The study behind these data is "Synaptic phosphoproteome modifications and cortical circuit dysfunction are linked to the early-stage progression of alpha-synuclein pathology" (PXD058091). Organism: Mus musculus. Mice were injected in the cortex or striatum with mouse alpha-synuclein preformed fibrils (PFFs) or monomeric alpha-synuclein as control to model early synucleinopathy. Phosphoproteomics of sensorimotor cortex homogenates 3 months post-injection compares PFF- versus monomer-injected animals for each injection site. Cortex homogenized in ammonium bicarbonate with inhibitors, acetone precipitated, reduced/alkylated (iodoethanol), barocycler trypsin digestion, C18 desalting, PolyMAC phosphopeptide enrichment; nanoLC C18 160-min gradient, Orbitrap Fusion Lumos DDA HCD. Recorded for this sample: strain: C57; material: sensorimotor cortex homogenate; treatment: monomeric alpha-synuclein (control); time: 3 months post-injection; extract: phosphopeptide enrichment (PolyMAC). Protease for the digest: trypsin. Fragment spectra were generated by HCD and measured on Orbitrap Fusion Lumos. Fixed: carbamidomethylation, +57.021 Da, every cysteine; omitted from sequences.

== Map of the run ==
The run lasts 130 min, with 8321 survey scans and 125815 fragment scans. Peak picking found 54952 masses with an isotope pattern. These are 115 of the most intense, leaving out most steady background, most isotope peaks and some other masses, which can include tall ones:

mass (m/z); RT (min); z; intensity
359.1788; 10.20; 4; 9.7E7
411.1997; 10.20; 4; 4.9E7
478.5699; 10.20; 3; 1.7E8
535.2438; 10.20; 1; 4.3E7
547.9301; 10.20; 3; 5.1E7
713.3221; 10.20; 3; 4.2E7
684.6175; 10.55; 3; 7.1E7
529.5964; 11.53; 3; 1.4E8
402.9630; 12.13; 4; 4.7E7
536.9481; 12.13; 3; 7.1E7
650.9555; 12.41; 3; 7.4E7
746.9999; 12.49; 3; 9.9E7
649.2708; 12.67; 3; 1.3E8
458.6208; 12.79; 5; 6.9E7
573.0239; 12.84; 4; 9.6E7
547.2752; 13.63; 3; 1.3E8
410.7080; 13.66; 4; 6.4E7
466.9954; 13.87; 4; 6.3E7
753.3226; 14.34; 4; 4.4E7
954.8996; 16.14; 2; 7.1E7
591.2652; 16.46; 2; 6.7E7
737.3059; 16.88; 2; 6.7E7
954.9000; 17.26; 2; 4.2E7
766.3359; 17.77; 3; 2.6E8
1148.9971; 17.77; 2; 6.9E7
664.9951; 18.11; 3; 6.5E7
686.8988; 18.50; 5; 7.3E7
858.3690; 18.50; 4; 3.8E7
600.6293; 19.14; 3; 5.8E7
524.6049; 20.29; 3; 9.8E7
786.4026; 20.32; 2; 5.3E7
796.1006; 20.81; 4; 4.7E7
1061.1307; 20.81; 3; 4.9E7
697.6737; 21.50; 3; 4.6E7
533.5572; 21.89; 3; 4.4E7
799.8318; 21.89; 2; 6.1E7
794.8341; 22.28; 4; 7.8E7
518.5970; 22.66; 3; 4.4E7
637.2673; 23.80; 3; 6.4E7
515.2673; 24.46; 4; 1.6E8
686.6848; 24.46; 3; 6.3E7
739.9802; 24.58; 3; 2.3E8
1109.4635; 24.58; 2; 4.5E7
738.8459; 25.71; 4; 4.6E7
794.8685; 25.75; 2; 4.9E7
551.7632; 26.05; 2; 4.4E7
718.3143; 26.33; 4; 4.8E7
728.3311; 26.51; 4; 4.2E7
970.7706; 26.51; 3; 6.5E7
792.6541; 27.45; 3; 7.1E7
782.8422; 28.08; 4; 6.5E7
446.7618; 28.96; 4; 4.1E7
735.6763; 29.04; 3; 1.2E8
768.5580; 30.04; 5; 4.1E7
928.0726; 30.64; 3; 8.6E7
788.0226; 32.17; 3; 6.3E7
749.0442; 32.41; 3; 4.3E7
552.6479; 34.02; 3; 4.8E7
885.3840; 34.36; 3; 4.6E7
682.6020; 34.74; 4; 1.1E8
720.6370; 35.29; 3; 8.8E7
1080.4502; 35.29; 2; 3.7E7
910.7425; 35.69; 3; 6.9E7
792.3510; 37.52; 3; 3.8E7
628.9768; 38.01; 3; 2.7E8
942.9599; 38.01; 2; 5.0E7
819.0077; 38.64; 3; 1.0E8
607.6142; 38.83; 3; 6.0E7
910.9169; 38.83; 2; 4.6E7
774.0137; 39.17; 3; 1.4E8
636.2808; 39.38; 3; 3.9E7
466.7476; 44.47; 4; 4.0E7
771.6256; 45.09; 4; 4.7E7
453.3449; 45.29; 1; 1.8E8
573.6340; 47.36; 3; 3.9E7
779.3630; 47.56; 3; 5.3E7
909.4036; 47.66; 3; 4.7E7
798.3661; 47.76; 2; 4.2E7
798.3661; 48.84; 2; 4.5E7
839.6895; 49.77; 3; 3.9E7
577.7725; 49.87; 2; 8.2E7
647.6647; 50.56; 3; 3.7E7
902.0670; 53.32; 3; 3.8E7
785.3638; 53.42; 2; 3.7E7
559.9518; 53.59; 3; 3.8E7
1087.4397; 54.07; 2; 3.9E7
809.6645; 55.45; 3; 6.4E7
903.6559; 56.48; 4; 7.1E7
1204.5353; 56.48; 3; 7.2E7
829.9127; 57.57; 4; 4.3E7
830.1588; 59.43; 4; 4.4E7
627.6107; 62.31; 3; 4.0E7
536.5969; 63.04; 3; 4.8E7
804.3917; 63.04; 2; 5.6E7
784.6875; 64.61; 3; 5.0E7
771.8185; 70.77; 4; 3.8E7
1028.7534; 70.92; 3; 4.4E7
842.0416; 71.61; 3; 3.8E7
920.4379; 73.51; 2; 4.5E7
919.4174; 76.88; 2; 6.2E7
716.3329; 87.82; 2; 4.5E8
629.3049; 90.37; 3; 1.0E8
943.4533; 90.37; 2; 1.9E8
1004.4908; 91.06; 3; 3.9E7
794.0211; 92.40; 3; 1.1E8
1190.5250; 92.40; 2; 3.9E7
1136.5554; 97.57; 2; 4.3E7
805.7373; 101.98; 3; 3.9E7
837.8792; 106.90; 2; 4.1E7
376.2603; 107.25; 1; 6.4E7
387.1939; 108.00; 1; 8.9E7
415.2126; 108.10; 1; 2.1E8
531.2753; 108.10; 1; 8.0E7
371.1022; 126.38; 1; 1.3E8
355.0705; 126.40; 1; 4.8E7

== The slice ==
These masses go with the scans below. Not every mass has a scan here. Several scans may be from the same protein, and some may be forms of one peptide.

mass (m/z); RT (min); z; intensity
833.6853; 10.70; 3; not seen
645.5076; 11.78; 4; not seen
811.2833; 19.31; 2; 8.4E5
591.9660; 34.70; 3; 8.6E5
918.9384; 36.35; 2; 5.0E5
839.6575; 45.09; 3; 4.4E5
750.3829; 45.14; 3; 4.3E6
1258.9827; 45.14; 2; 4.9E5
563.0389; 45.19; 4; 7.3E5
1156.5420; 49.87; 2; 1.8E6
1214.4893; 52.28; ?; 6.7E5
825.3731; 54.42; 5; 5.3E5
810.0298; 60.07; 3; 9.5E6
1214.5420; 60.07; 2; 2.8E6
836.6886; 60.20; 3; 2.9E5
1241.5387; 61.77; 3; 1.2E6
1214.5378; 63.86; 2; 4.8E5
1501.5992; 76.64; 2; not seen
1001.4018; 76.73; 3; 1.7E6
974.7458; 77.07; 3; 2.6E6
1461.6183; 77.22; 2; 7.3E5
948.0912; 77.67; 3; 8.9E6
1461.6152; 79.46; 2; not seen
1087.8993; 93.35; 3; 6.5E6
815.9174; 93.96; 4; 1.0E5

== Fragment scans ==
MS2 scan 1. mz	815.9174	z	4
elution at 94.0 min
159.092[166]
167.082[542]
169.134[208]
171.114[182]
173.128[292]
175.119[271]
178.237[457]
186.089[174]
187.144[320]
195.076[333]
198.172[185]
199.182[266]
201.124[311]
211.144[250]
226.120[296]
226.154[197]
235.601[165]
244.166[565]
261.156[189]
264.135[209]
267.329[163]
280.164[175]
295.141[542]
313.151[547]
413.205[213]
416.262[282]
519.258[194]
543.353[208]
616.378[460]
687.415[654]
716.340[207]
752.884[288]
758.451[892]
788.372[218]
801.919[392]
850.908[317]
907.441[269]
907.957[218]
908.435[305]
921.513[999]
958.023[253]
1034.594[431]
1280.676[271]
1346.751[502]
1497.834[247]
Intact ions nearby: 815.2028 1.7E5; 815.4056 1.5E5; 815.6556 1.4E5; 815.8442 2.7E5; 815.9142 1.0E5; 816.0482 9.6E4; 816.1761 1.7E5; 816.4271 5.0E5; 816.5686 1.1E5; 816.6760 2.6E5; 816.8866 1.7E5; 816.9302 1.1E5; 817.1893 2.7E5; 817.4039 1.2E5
Ranked matches:
* TLPS(ph)PPPEEAHLPLAGQVPSQLYAASLLQR	0.80
* T(ph)LPSPPPEEAHLPLAGQVPSQLYAASLLQR	0.10
Annotation, taking the likeliest candidate:
m/z 921.513: y(8)
m/z 758.451: y(7)
m/z 687.415: y(6)
m/z 313.151: int(PSQ)
m/z 295.141: int(PSQ-H2O)
m/z 1346.751: y(12)
m/z 616.378: y(5)
m/z 1034.594: y(9)
m/z 187.144: a(2)
m/z 908.435: b(17)++
m/z 416.262: y(3)
m/z 175.119: y(1)

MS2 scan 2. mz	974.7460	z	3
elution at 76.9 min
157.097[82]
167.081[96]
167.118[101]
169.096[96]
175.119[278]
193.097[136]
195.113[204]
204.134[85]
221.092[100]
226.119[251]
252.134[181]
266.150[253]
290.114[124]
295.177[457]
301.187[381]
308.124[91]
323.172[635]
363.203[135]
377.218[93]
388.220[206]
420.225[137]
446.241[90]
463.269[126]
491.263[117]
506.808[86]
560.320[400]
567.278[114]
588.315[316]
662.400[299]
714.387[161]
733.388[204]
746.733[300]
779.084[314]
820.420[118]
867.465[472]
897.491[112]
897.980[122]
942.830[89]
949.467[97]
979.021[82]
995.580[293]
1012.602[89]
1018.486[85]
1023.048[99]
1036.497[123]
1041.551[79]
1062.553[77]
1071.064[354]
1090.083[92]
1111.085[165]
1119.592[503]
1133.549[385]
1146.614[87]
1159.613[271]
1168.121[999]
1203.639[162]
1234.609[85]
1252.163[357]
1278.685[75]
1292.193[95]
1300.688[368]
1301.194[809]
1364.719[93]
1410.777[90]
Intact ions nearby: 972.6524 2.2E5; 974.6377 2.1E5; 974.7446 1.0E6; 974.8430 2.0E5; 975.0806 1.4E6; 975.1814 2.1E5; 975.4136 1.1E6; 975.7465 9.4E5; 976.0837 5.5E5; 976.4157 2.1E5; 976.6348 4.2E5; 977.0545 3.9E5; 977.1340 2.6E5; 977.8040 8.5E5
Ranked matches:
* GYSYFTGSS(ph)PPLS(ph)PSTPSESPTFSPGK	0.25
* GYSYFTGS(ph)SPPLS(ph)PSTPSESPTFSPGK	0.10
* GYSYFT(ph)GSSPPLS(ph)PSTPSESPTFSPGK	0.05
* GYSYFT(ph)GSS(ph)PPLSPSTPSESPTFSPGK	0.05
Annotation, taking the likeliest candidate:
m/z 1133.549: y(11)
m/z 301.187: y(3)
m/z 388.220: y(4)
m/z 733.388: y(7)
m/z 193.097: a(2)
m/z 290.114: b(3)-H2O
m/z 1036.497: y(10)
m/z 820.420: y(8)
m/z 567.278: y(11)++
m/z 221.092: b(2)
m/z 949.467: y(9)
m/z 308.124: b(3)
m/z 204.134: y(2)
m/z 1018.486: y(10)-H2O

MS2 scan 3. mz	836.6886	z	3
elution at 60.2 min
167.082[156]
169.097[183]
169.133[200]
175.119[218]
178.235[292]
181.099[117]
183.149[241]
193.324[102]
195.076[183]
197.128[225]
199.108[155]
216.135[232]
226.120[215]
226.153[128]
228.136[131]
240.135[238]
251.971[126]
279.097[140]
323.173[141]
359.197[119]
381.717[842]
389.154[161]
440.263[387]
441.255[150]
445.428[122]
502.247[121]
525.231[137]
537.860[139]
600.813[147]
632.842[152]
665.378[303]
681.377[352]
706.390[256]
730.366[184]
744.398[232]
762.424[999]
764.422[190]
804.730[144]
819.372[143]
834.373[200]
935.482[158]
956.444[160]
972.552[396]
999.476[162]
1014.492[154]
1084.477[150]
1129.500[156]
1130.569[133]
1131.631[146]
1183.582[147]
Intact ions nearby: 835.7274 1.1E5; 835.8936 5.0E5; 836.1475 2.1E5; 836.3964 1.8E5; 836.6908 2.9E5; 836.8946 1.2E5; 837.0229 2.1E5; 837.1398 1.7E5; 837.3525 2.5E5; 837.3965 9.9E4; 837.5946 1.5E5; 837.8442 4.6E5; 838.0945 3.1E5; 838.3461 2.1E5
Ranked matches:
* HDYVEDS(ph)SEGGLS(ph)PLPPQPPAR	0.25
* HDYVEDSS(ph)EGGLS(ph)PLPPQPPAR	0.25
* HDY(ph)VEDSSEGGLS(ph)PLPPQPPAR	0.05
Annotation, taking the likeliest candidate:
m/z 762.424: y(7)
m/z 381.717: y(7)++
m/z 972.552: y(9)
m/z 440.263: y(4)
m/z 665.378: y(6)
m/z 175.119: y(1)
m/z 323.173: int(PPQ)
m/z 228.136: int(GGL)

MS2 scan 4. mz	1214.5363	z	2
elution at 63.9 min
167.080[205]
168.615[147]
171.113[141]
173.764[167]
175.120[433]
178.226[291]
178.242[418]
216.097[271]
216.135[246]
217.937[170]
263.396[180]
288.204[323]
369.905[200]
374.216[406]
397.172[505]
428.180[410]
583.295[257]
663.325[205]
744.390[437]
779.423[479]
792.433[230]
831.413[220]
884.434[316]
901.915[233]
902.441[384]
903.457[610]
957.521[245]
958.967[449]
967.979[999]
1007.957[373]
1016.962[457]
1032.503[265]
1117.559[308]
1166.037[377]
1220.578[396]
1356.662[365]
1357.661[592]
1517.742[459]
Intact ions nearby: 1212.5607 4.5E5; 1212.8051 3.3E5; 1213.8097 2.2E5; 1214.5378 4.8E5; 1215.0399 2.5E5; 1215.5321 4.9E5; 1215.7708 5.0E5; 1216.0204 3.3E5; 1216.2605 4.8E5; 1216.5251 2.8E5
Ranked matches:
* SKT(ph)PPSNLS(ph)PIEDASPTEELR	0.55
* SKTPPS(ph)NLS(ph)PIEDASPTEELR	0.10
* SKT(ph)PPS(ph)NLSPIEDASPTEELR	0.10
* S(ph)KTPPSNLS(ph)PIEDASPTEELR	0.05
Annotation, taking the likeliest candidate:
m/z 1357.661: y(12) isotope
m/z 744.390: y(6)
m/z 175.120: y(1)
m/z 902.441: y(8)
m/z 1007.957: y(18)-NH3++
m/z 1356.662: y(12)
m/z 288.204: y(2)
m/z 884.434: y(8)-H2O
m/z 216.135: b(2)
m/z 831.413: y(7)

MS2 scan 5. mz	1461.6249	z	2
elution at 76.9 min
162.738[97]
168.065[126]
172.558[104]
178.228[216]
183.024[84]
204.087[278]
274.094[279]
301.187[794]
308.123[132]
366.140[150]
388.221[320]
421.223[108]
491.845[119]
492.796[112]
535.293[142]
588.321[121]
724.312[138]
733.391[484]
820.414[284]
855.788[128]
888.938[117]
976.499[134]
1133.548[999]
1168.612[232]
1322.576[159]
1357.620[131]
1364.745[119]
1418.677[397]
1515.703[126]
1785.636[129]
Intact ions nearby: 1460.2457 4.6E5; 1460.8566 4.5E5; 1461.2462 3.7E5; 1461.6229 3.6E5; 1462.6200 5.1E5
Ranked matches:
* GYSYFTGSS(ph)PPLS(ph)PSTPSESPTFSPGK	0.40
* GYSYFTGS(ph)SPPLS(ph)PSTPSESPTFSPGK	0.10
* GYSYFTGS(ph)S(ph)PPLSPSTPSESPTFSPGK	0.10
* GYSYFT(ph)GSSPPLS(ph)PSTPSESPTFSPGK	0.05
Annotation, taking the likeliest candidate:
m/z 1133.548: y(11)
m/z 301.187: y(3)
m/z 733.391: y(7)
m/z 1418.677: y(14)
m/z 388.221: y(4)
m/z 820.414: y(8)
m/z 535.293: y(5)
m/z 308.123: b(3)

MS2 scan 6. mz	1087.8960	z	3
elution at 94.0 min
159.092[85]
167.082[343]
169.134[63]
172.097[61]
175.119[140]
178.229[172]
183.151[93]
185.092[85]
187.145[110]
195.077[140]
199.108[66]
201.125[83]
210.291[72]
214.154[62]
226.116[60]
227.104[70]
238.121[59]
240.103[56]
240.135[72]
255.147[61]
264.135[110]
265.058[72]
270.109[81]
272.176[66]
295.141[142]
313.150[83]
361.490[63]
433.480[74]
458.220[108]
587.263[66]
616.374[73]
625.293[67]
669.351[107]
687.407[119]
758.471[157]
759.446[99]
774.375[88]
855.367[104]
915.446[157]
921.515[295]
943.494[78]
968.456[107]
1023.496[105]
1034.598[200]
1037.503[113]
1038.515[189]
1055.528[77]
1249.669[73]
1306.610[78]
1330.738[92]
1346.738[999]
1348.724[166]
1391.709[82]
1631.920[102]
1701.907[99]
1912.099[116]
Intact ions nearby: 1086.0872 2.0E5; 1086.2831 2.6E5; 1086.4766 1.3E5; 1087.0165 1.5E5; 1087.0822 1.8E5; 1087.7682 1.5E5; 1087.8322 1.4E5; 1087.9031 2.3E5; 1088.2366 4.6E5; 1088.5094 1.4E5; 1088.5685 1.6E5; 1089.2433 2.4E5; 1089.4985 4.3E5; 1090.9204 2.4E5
Ranked matches:
* TLPS(ph)PPPEEAHLPLAGQVPSQLYAASLLQR isolated at M+1	0.80
* T(ph)LPSPPPEEAHLPLAGQVPSQLYAASLLQR isolated at M+1	0.10
Annotation, taking the likeliest candidate:
m/z 1346.738: y(12)
m/z 921.515: y(8)
m/z 1034.598: y(9)
m/z 295.141: int(PSQ-H2O)
m/z 175.119: y(1)
m/z 687.407: y(6)
m/z 187.145: a(2)
m/z 1701.907: y(16)
m/z 313.150: int(PSQ)
m/z 1249.669: y(11)
m/z 616.374: y(5)

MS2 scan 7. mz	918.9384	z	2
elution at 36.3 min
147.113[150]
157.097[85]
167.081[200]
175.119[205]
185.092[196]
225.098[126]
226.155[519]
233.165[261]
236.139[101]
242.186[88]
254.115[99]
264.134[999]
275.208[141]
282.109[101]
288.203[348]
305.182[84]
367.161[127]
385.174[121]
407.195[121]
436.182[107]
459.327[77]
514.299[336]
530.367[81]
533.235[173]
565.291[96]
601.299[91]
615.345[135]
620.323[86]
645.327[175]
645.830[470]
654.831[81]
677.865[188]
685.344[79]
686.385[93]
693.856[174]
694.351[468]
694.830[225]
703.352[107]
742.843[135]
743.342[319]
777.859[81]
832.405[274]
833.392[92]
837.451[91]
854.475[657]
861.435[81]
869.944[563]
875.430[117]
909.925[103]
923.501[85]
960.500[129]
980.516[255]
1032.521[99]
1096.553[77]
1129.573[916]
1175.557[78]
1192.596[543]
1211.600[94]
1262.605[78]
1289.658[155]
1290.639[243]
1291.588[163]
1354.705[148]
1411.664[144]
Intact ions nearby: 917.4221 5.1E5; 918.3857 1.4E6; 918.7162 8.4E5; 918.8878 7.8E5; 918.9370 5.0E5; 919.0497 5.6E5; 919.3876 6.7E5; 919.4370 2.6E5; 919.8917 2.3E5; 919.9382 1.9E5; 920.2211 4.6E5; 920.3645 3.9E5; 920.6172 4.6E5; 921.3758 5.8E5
Ranked matches:
* S(ph)LSDPKPLSPTAEESAK	0.85
Annotation:
m/z 1129.573: y(11)
m/z 869.944: precursor-H3PO4++
m/z 832.405: y(8)
m/z 677.865: y(13)++
m/z 147.113: y(1)
m/z 385.174: b(4)-H3PO4
m/z 909.925: precursor-H2O++
m/z 1032.521: y(10)
m/z 565.291: y(11)++
m/z 305.182: y(3)

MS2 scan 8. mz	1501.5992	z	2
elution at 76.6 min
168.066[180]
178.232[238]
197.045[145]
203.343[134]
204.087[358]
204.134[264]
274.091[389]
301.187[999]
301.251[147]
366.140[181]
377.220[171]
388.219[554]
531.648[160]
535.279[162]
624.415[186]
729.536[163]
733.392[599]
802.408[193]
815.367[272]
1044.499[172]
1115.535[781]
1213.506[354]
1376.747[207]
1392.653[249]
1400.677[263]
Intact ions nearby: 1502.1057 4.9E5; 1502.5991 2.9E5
Ranked matches:
* GY(ph)S(ph)YFTGSSPPLSPSTPSES(ph)PTFSPGK	0.55
* GYS(ph)YFTGSSPPLS(ph)PSTPS(ph)ESPTFSPGK	0.10
* GYS(ph)YFTGSS(ph)PPLSPSTPS(ph)ESPTFSPGK	0.05
* GY(ph)SYFTGSSPPLS(ph)PSTPS(ph)ESPTFSPGK	0.05
Annotation, taking the likeliest candidate:
m/z 301.187: y(3)
m/z 1115.535: y(11)-H3PO4
m/z 733.392: y(7)
m/z 388.219: y(4)
m/z 1213.506: y(11)
m/z 204.134: y(2)
m/z 1400.677: y(14)-H3PO4
m/z 802.408: y(8)-H3PO4
m/z 535.279: y(5)

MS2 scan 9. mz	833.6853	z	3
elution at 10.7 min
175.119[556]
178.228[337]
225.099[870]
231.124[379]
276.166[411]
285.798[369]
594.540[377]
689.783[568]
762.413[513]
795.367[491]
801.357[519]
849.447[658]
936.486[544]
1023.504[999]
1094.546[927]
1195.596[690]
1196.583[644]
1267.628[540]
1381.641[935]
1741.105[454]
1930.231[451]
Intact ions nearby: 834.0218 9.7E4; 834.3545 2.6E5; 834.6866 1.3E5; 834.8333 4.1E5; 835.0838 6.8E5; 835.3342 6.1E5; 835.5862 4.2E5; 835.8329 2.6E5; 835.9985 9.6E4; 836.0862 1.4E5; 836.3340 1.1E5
Ranked matches:
* HSDSGS(ph)DSKHDATASSSTTAAATAR	0.30
* HSDSGSDS(ph)KHDATASSSTTAAATAR	0.30
* HSDS(ph)GSDSKHDATASSSTTAAATAR	0.25
Annotation, taking the likeliest candidate:
m/z 1023.504: y(11)
m/z 1094.546: y(12)
m/z 225.099: b(2)
m/z 1195.596: y(13)
m/z 849.447: y(9)
m/z 689.783: b(14)-H3PO4++
m/z 175.119: y(1)
m/z 936.486: y(10)
m/z 762.413: y(8)

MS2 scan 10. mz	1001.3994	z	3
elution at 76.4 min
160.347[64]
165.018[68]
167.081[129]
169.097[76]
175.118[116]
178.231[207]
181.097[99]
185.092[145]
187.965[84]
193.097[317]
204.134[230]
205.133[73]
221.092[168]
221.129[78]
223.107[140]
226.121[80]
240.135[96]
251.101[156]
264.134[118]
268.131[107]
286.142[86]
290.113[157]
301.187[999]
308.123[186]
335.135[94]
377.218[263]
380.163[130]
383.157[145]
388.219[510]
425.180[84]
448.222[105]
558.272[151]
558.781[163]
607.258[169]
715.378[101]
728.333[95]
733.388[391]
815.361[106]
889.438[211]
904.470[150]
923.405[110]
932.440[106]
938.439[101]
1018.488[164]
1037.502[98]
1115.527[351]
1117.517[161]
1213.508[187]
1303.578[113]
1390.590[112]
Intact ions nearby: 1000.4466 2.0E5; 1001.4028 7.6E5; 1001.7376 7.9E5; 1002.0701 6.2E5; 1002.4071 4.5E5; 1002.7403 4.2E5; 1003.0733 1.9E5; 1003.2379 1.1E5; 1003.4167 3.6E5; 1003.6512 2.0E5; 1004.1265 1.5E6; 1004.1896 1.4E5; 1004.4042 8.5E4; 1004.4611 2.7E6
Ranked matches:
* GYSYFT(ph)GSSPPLS(ph)PSTPS(ph)ESPTFSPGK	0.25
* GYSYFT(ph)GSS(ph)PPLSPSTPS(ph)ESPTFSPGK	0.20
* GYSY(ph)FTGSSPPLS(ph)PSTPS(ph)ESPTFSPGK	0.10
* GYSY(ph)FTGSS(ph)PPLSPSTPS(ph)ESPTFSPGK	0.05
Annotation, taking the likeliest candidate:
m/z 301.187: y(3)
m/z 388.219: y(4)
m/z 733.388: y(7)
m/z 1115.527: y(11)-H3PO4
m/z 193.097: a(2)
m/z 204.134: y(2)
m/z 1213.508: y(11)
m/z 308.123: b(3)
m/z 607.258: y(11)++
m/z 221.092: b(2)
m/z 1018.488: y(10)-H3PO4
m/z 290.113: b(3)-H2O
m/z 251.101: int(YS)
m/z 558.272: y(11)-H3PO4++
m/z 185.092: int(SP)
m/z 223.107: int(YS-CO)
m/z 167.081: int(SP-H2O)
m/z 268.131: int(PST-H2O)
m/z 932.440: y(9)-NH3
m/z 715.378: y(7)-H2O
m/z 286.142: int(PST)

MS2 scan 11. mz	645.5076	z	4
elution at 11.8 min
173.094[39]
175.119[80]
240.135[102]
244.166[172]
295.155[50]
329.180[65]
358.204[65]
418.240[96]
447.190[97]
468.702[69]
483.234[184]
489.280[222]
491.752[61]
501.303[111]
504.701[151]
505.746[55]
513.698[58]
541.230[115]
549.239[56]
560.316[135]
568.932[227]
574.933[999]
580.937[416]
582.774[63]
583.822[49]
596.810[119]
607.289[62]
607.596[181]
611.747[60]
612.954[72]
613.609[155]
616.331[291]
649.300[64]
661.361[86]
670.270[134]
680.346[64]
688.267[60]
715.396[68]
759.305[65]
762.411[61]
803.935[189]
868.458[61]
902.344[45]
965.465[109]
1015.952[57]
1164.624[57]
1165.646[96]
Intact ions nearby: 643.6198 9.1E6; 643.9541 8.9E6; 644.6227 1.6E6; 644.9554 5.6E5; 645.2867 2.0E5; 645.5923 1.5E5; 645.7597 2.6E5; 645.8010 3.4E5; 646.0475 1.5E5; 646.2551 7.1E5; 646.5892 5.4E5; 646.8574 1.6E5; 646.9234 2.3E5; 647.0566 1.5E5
Ranked matches:
* HS(ph)DSGSDSKHDATAS(ph)SSTTAAATAR	0.05
* HS(ph)DSGSDSKHDATASSS(ph)TTAAATAR	0.05
* HS(ph)DSGSDSKHDATASS(ph)STTAAATAR	0.05
* HS(ph)DSGSDS(ph)KHDATASSSTTAAATAR	0.05
Annotation, taking the likeliest candidate:
m/z 489.280: y(5)
m/z 560.316: y(6)
m/z 418.240: y(4)
m/z 661.361: y(7)
m/z 175.119: y(1)
m/z 762.411: y(8)

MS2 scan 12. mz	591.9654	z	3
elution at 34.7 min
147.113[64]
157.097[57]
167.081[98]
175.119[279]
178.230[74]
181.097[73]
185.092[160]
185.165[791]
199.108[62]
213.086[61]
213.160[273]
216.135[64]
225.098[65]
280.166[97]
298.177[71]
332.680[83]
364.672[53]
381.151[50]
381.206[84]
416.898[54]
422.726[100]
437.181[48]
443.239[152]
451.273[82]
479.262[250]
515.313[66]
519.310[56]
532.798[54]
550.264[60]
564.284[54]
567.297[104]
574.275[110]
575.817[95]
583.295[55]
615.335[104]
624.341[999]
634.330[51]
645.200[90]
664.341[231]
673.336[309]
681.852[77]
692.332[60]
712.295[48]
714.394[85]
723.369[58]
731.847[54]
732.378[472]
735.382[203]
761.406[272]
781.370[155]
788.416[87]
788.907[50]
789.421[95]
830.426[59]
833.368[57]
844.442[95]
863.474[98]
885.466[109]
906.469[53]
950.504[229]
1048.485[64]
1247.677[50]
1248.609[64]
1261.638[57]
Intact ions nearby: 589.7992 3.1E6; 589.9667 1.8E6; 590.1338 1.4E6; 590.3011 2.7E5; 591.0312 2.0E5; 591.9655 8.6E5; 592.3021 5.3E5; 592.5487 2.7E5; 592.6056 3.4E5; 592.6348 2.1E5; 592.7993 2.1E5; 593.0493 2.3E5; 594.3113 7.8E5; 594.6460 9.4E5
Ranked matches:
* VITDPSLSKTDS(ph)FKR	0.98
Annotation:
m/z 624.341: y(11)-H3PO4++
m/z 185.165: a(2)
m/z 732.378: y(13)-H3PO4++
m/z 673.336: y(11)++
m/z 175.119: y(1)
m/z 213.160: b(2)
m/z 950.504: y(8)-H3PO4
m/z 735.382: y(6)-H3PO4
m/z 185.092: int(PS)
m/z 781.370: y(13)++
m/z 167.081: int(PS-H2O)
m/z 863.474: y(7)-H3PO4
m/z 280.166: int(PSL-H2O)
m/z 575.817: y(10)-H3PO4++
m/z 681.852: y(12)-H3PO4++
m/z 298.177: int(PSL)
m/z 216.135: int(SK)
m/z 1248.609: y(10)
m/z 1048.485: y(8)
m/z 213.086: int(DP)
m/z 833.368: y(6)
m/z 157.097: int(PS-CO)
m/z 519.310: y(4)-H3PO4
m/z 634.330: y(5)-H3PO4
m/z 1247.677: y(11)-H3PO4
m/z 788.907: y(14)-H3PO4++

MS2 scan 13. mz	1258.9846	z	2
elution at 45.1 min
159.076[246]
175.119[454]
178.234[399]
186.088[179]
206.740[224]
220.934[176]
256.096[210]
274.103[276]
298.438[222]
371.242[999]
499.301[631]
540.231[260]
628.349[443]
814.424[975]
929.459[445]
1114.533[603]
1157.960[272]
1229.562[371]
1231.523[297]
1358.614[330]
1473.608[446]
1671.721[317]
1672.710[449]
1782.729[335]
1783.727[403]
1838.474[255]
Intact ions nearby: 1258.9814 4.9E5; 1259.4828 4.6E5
Ranked matches:
* SADCSVQT(ph)DDEDNADWEQPVR	0.70
* SADCS(ph)VQTDDEDNADWEQPVR	0.25
Annotation, taking the likeliest candidate:
m/z 371.242: y(3)
m/z 814.424: y(6)
m/z 499.301: y(4)
m/z 1114.533: y(9)
m/z 175.119: y(1)
m/z 1473.608: y(12)
m/z 929.459: y(7)
m/z 628.349: y(5)
m/z 1229.562: y(10)
m/z 1358.614: y(11)
m/z 1671.721: y(14)-H3PO4
m/z 274.103: b(3)
m/z 159.076: b(2)
m/z 256.096: b(3)-H2O
m/z 186.088: int(NA)

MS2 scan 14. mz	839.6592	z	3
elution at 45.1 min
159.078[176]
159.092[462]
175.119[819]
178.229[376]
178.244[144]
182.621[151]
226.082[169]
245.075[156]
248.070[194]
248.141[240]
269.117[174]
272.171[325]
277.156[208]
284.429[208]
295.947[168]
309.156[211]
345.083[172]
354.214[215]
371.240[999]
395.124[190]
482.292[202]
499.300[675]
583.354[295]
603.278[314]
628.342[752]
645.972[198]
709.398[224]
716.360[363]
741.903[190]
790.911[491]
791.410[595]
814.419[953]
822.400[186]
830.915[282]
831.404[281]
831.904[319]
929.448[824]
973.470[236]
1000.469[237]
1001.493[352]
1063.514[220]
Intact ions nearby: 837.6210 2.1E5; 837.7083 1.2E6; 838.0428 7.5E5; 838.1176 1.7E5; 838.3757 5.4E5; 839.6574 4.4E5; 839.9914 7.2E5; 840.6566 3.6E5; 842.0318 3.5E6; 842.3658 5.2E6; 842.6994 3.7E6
Ranked matches:
* SADCS(ph)VQTDDEDNADWEQPVR	0.60
* SADCSVQT(ph)DDEDNADWEQPVR	0.15
* S(ph)ADCSVQTDDEDNADWEQPVR	0.10
Annotation, taking the likeliest candidate:
m/z 371.240: y(3)
m/z 814.419: y(6)
m/z 929.448: y(7)
m/z 175.119: y(1)
m/z 628.342: y(5)
m/z 499.300: y(4)
m/z 159.092: imm. W
m/z 354.214: y(3)-NH3
m/z 159.078: b(2)
m/z 245.075: int(DE)

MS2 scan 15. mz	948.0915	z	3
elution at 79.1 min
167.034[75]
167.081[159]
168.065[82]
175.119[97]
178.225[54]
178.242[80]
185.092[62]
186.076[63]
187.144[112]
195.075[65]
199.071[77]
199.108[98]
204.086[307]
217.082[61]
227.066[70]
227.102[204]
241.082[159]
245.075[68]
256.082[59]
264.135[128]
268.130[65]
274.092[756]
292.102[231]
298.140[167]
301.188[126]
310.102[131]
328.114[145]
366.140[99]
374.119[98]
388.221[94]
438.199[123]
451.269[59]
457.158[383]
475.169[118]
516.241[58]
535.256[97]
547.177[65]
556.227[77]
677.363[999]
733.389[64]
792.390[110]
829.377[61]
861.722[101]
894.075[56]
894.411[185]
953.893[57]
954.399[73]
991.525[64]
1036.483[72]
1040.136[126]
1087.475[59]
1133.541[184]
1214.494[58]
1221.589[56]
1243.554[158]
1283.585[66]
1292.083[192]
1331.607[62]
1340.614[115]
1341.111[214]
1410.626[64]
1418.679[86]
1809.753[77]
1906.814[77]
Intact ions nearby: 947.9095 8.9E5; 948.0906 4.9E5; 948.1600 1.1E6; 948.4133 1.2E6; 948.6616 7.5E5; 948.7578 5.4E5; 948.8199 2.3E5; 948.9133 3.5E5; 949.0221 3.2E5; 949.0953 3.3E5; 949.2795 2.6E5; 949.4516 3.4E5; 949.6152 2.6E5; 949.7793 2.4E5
Ranked matches:
* GYSY(ph)FTGSSPPLSPSTPSESPTFSPGK	0.15
* GY(ph)SYFTGSSPPLSPSTPSESPTFSPGK	0.15
* GYSYFTGSSPPLS(ph)PSTPSESPTFSPGK	0.10
* GYSYFTGSS(ph)PPLSPSTPSESPTFSPGK	0.05
Annotation, taking the likeliest candidate:
m/z 1133.541: y(11)
m/z 301.188: y(3)
m/z 388.221: y(4)
m/z 1418.679: y(14)
m/z 1036.483: y(10)
m/z 733.389: y(7)

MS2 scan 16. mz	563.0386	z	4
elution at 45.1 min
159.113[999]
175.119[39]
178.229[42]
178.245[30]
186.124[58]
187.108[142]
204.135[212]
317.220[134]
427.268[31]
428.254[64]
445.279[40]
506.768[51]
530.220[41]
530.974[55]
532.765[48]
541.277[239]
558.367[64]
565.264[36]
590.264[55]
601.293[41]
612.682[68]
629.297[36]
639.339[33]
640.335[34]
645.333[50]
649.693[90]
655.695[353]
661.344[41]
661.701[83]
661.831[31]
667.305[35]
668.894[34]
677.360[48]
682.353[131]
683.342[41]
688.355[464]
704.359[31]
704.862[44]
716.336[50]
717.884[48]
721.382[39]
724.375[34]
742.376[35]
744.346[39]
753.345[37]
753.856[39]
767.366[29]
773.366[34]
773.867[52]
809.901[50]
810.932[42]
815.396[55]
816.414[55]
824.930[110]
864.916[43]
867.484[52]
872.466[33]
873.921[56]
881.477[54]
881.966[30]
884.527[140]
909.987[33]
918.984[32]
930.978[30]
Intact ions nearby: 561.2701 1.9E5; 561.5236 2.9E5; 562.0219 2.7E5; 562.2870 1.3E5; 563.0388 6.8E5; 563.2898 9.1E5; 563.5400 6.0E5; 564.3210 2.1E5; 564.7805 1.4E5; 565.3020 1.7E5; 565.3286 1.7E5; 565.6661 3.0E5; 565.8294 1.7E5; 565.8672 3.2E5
Ranked matches:
* SVEERDVINRS(ph)PTQLQLGK	0.98
Annotation:
m/z 159.113: y(3)++
m/z 688.355: y(17)+++
m/z 204.135: y(2)
m/z 187.108: b(2)
m/z 884.527: y(8)
m/z 317.220: y(3)
m/z 824.930: y(14)++
m/z 558.367: y(5)
m/z 428.254: y(4)-NH3
m/z 186.124: y(2)-H2O
m/z 815.396: b(7)
m/z 816.414: y(14)-NH3++
m/z 867.484: y(8)-NH3
m/z 773.867: b(13)-NH3++
m/z 645.333: y(16)+++
m/z 716.336: b(6)
m/z 717.884: y(12)++
m/z 601.293: b(5)
m/z 661.344: y(11)++
m/z 530.220: int(EERD)
m/z 445.279: y(4)
m/z 721.382: y(18)+++
m/z 668.894: y(12)-H3PO4++
m/z 773.366: b(13)-H2O++
m/z 427.268: y(4)-H2O

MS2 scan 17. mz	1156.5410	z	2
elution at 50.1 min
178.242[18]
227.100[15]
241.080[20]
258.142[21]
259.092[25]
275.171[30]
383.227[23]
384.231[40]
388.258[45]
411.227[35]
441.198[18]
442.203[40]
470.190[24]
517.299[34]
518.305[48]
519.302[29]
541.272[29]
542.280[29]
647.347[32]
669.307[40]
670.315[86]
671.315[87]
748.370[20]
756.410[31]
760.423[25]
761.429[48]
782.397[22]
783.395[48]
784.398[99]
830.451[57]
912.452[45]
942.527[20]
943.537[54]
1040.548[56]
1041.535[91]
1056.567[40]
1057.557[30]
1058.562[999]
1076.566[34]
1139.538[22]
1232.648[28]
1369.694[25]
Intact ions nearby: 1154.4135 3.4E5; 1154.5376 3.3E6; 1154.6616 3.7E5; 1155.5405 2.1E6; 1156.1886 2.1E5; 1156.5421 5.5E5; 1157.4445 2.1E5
Ranked matches: unassigned

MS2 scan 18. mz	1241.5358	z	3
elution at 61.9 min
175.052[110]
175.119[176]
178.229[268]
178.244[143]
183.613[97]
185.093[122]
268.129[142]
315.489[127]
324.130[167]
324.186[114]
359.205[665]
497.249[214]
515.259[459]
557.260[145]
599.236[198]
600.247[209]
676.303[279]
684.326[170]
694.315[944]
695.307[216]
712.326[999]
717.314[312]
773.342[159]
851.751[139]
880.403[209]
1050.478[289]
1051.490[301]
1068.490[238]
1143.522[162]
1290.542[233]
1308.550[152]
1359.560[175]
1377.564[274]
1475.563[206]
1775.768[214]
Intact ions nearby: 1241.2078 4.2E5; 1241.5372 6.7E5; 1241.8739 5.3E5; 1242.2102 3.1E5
Ranked matches:
* GEHSSTLPASTPSYTSGTSPTSLSSLEEDSDSS(ph)PSR isolated at M+1	0.80
* GEHSSTLPASTPSYTSGTSPTSLSSLEEDSDS(ph)SPSR isolated at M+1	0.10
Annotation, taking the likeliest candidate:
m/z 712.326: b(7)
m/z 694.315: b(7)-H2O
m/z 359.205: y(3)
m/z 515.259: y(5)-H3PO4
m/z 717.314: y(7)-H3PO4
m/z 1051.490: b(11)-H2O isotope
m/z 1050.478: b(11)-H2O
m/z 1377.564: y(13)-H3PO4
m/z 1068.490: b(11)
m/z 1290.542: y(12)-H3PO4
m/z 1775.768: y(17)-H3PO4
m/z 880.403: b(9)
m/z 1475.563: y(13)
m/z 599.236: b(6)
m/z 175.119: y(1)
m/z 324.130: b(3)
m/z 185.093: int(PS)

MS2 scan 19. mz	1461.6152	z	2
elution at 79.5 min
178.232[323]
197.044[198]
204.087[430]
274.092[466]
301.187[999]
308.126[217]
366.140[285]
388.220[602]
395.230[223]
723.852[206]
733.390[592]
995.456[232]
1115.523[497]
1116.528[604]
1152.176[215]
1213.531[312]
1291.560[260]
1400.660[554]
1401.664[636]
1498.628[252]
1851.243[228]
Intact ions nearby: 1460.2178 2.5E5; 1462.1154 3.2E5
Ranked matches:
* GYSYFTGSSPPLS(ph)PSTPSES(ph)PTFSPGK	0.20
* GYSYFTGSS(ph)PPLSPSTPSES(ph)PTFSPGK	0.20
Annotation, taking the likeliest candidate:
m/z 301.187: y(3)
m/z 1401.664: y(14)-H3PO4 isotope
m/z 1116.528: y(11)-H3PO4 isotope
m/z 388.220: y(4)
m/z 733.390: y(7)
m/z 1400.660: y(14)-H3PO4
m/z 1115.523: y(11)-H3PO4
m/z 1213.531: y(11)
m/z 1498.628: y(14)
m/z 395.230: int(SPPL)
m/z 308.126: b(3)

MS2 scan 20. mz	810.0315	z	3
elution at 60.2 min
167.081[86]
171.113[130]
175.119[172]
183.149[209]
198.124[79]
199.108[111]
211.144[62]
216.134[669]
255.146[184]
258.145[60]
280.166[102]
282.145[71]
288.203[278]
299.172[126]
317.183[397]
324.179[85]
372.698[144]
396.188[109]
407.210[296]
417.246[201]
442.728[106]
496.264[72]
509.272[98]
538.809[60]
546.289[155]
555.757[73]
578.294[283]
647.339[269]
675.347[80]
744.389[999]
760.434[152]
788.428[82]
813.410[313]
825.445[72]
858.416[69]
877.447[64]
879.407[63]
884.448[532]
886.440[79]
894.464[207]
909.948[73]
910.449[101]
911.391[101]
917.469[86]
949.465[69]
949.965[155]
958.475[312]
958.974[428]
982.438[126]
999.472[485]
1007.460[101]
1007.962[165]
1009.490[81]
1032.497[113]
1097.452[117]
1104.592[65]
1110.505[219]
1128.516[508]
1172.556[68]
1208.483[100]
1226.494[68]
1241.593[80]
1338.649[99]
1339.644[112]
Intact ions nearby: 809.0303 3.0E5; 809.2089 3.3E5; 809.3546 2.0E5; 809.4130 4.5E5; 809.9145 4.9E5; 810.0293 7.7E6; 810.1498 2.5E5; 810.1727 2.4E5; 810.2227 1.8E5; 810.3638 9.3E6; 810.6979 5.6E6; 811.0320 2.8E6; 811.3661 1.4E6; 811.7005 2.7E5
Ranked matches:
* SKTPPSNLS(ph)PIEDAS(ph)PTEELR	0.98
Annotation:
m/z 744.389: y(6)
m/z 216.134: b(2)
m/z 884.448: y(8)-H3PO4
m/z 1128.516: y(10)-H3PO4
m/z 999.472: y(9)-H3PO4
m/z 317.183: b(3)
m/z 813.410: y(7)-H3PO4
m/z 407.210: y(7)-H3PO4++
m/z 288.203: y(2)
m/z 647.339: y(5)
m/z 183.149: int(PI-CO)
m/z 894.464: b(9)-H3PO4
m/z 417.246: y(3)
m/z 175.119: y(1)
m/z 1007.962: y(18)-H3PO4++ isotope
m/z 546.289: y(4)
m/z 372.698: y(6)++
m/z 299.172: b(3)-H2O
m/z 1097.452: y(9)
m/z 1339.644: y(12)-H3PO4 isotope
m/z 199.108: b(2)-NH3
m/z 396.188: int(PPSN)
m/z 442.728: y(8)-H3PO4++
m/z 911.391: y(7)
m/z 1007.460: y(18)-H3PO4++
m/z 1208.483: y(10)-H2O
m/z 1338.649: y(12)-H3PO4
m/z 509.272: int(PPSNL)
m/z 1241.593: y(11)-H3PO4
m/z 198.124: b(2)-H2O
m/z 825.445: b(8)
m/z 496.264: b(10)-H3PO4++
m/z 282.145: int(PPS)
m/z 1226.494: y(10)
m/z 211.144: int(PI)

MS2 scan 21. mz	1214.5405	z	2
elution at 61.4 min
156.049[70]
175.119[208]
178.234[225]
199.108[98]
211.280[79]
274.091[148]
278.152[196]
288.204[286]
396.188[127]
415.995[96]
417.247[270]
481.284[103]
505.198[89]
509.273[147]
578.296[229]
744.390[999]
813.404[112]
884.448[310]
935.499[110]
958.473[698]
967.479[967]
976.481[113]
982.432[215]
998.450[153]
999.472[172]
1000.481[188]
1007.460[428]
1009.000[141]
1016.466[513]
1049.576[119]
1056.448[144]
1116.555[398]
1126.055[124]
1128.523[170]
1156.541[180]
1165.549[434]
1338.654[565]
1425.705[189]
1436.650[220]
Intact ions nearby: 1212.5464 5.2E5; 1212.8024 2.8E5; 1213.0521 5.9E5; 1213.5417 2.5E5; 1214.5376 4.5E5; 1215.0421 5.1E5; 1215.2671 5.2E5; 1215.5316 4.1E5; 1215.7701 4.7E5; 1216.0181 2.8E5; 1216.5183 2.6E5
Ranked matches:
* SKT(ph)PPSNLSPIEDAS(ph)PTEELR	0.40
* S(ph)KTPPSNLSPIEDAS(ph)PTEELR	0.30
* SKTPPS(ph)NLSPIEDAS(ph)PTEELR	0.10
* SKTPPSNLS(ph)PIEDAS(ph)PTEELR	0.10
Annotation, taking the likeliest candidate:
m/z 744.390: y(6)
m/z 967.479: y(18)-H3PO4++
m/z 1338.654: y(12)-H3PO4
m/z 1016.466: y(18)++
m/z 1165.549: precursor-H3PO4++
m/z 1007.460: y(18)-H2O++
m/z 884.448: y(8)-H3PO4
m/z 288.204: y(2)
m/z 417.247: y(3)
m/z 1436.650: y(12)
m/z 982.432: y(8)
m/z 175.119: y(1)
m/z 1425.705: y(13)-H3PO4
m/z 1000.481: y(9)-H3PO4 isotope
m/z 999.472: y(9)-H3PO4
m/z 1128.523: y(10)-H3PO4
m/z 509.273: int(PPSNL)
m/z 396.188: int(PPSN)
m/z 813.404: y(7)-H3PO4
m/z 199.108: b(2)-NH3

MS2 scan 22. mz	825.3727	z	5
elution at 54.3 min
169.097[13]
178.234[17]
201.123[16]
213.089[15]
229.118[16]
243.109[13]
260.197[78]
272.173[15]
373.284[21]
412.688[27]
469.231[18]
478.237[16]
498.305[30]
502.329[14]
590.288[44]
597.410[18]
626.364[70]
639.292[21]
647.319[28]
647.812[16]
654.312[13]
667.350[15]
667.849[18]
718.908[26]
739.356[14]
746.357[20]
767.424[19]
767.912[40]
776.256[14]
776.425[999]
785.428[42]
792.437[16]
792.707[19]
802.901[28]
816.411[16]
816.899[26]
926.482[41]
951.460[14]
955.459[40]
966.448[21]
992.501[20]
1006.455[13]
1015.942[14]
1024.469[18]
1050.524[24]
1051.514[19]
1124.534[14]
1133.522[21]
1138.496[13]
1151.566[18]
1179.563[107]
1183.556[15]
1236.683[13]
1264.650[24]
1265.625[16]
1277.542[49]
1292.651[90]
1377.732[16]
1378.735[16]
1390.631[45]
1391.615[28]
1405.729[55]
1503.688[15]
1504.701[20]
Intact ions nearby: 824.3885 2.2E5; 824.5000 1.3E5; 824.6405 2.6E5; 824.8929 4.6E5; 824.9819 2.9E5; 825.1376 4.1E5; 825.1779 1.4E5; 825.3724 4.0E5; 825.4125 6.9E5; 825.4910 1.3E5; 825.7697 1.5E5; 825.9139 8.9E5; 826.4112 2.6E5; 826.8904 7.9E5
Ranked matches:
* SRGEHSSTLPAST(ph)PSYTSGTSPTSLSSLEEDSDSSPSRR isolated at M+2	0.20
* SRGEHSSTLPAS(ph)TPSYTSGTSPTSLSSLEEDSDSSPSRR isolated at M+2	0.05
Annotation, taking the likeliest candidate:
m/z 955.459: b(9)
m/z 1391.615: b(13)
m/z 647.319: b(13)-H3PO4++
m/z 412.688: b(8)-H2O++
m/z 966.448: y(18)-H2O++
m/z 469.231: b(9)-H2O++
m/z 478.237: b(9)++
m/z 1183.556: y(23)-NH3++
m/z 739.356: b(15)-H3PO4++
m/z 1006.455: y(9)

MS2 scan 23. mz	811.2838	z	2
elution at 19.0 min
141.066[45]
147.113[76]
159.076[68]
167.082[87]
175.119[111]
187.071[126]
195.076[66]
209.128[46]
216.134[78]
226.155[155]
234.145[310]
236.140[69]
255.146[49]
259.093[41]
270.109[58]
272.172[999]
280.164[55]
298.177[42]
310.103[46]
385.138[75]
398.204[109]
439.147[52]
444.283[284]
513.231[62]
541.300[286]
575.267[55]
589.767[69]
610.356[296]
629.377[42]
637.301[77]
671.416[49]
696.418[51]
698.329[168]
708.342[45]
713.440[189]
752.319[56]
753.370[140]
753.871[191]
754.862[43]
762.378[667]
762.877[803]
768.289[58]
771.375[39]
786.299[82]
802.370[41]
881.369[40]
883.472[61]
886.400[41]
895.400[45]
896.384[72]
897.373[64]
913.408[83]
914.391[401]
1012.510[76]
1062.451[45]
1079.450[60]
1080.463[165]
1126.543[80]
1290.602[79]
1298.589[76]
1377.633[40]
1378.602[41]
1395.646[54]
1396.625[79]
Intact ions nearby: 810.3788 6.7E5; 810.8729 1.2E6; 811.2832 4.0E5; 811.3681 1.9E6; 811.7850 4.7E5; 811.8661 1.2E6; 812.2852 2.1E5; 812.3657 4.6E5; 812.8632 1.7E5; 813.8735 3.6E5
Ranked matches:
* GEEES(ph)EEDSYDPR	0.99
Annotation:
m/z 272.172: y(2)
m/z 187.071: b(2)
m/z 175.119: y(1)
m/z 637.301: y(5)
m/z 159.076: a(2)
m/z 752.319: y(6)
m/z 255.146: y(2)-NH3
m/z 881.369: y(7)

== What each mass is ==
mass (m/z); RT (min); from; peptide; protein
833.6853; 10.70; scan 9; HSDSGS(ph)DSKHDATASSSTTAAATAR (site uncertain); Bsn
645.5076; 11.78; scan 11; HS(ph)DSGSDSKHDATAS(ph)SSTTAAATAR (only a guess); Bsn, if the peptide is right
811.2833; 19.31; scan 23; GEEES(ph)EEDSYDPR; Bsn
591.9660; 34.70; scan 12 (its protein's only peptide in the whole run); VITDPSLSKTDS(ph)FKR; Birc6 (rests on one peptide)
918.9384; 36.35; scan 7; S(ph)LSDPKPLSPTAEESAK; Bsn
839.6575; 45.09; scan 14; SADCS(ph)VQTDDEDNADWEQPVR (site uncertain); Bsn
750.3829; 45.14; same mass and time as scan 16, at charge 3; SVEERDVINRS(ph)PTQLQLGK; Arhgap32
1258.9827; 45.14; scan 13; SADCSVQT(ph)DDEDNADWEQPVR (site uncertain); Bsn
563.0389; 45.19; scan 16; SVEERDVINRS(ph)PTQLQLGK; Arhgap32
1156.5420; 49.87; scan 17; unknown; -
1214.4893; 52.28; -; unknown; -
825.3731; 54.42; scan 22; SRGEHSSTLPAST(ph)PSYTSGTSPTSLSSLEEDSDSSPSRR isolated at M+2 (only a guess); Bsn, if the peptide is right
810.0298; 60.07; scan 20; SKTPPSNLS(ph)PIEDAS(ph)PTEELR; Bsn
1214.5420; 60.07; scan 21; SKT(ph)PPSNLSPIEDAS(ph)PTEELR (site uncertain); Bsn
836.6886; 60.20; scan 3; HDYVEDS(ph)SEGGLS(ph)PLPPQPPAR (only a guess); Bsn, if the peptide is right
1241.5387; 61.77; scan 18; GEHSSTLPASTPSYTSGTSPTSLSSLEEDSDSS(ph)PSR isolated at M+1 (site uncertain); Bsn
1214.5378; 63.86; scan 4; SKT(ph)PPSNLS(ph)PIEDASPTEELR (uncertain); Bsn, if the peptide is right
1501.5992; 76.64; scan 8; GY(ph)S(ph)YFTGSSPPLSPSTPSES(ph)PTFSPGK (uncertain); Bsn, if the peptide is right
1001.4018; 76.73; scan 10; GYSYFT(ph)GSSPPLS(ph)PSTPS(ph)ESPTFSPGK (only a guess); Bsn, if the peptide is right
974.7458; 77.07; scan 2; GYSYFTGSS(ph)PPLS(ph)PSTPSESPTFSPGK (only a guess); Bsn, if the peptide is right
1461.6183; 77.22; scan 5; GYSYFTGSS(ph)PPLS(ph)PSTPSESPTFSPGK (only a guess); Bsn, if the peptide is right
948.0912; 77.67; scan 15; GYSY(ph)FTGSSPPLSPSTPSESPTFSPGK (only a guess); Bsn, if the peptide is right
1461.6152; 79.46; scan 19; GYSYFTGSSPPLS(ph)PSTPSES(ph)PTFSPGK (only a guess); Bsn, if the peptide is right
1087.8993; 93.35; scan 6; TLPS(ph)PPPEEAHLPLAGQVPSQLYAASLLQR isolated at M+1 (site uncertain); Bsn
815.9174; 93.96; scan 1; TLPS(ph)PPPEEAHLPLAGQVPSQLYAASLLQR (site uncertain); Bsn

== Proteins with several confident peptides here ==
- Scans 1, 6, 7, 9, 13, 14, 18, 20, 21 and 23: 7 peptides of Protein bassoon (Bsn, O88737). These scans cover residues 987-1022, 1100-1120, 2615-2635, 2644-2668, 2858-2874, 2905-2934 and 3297-3309 of its 3942 residues. Scans 2, 3, 4, 5, 8, 10, 11, 15, 19 and 22 may belong here too.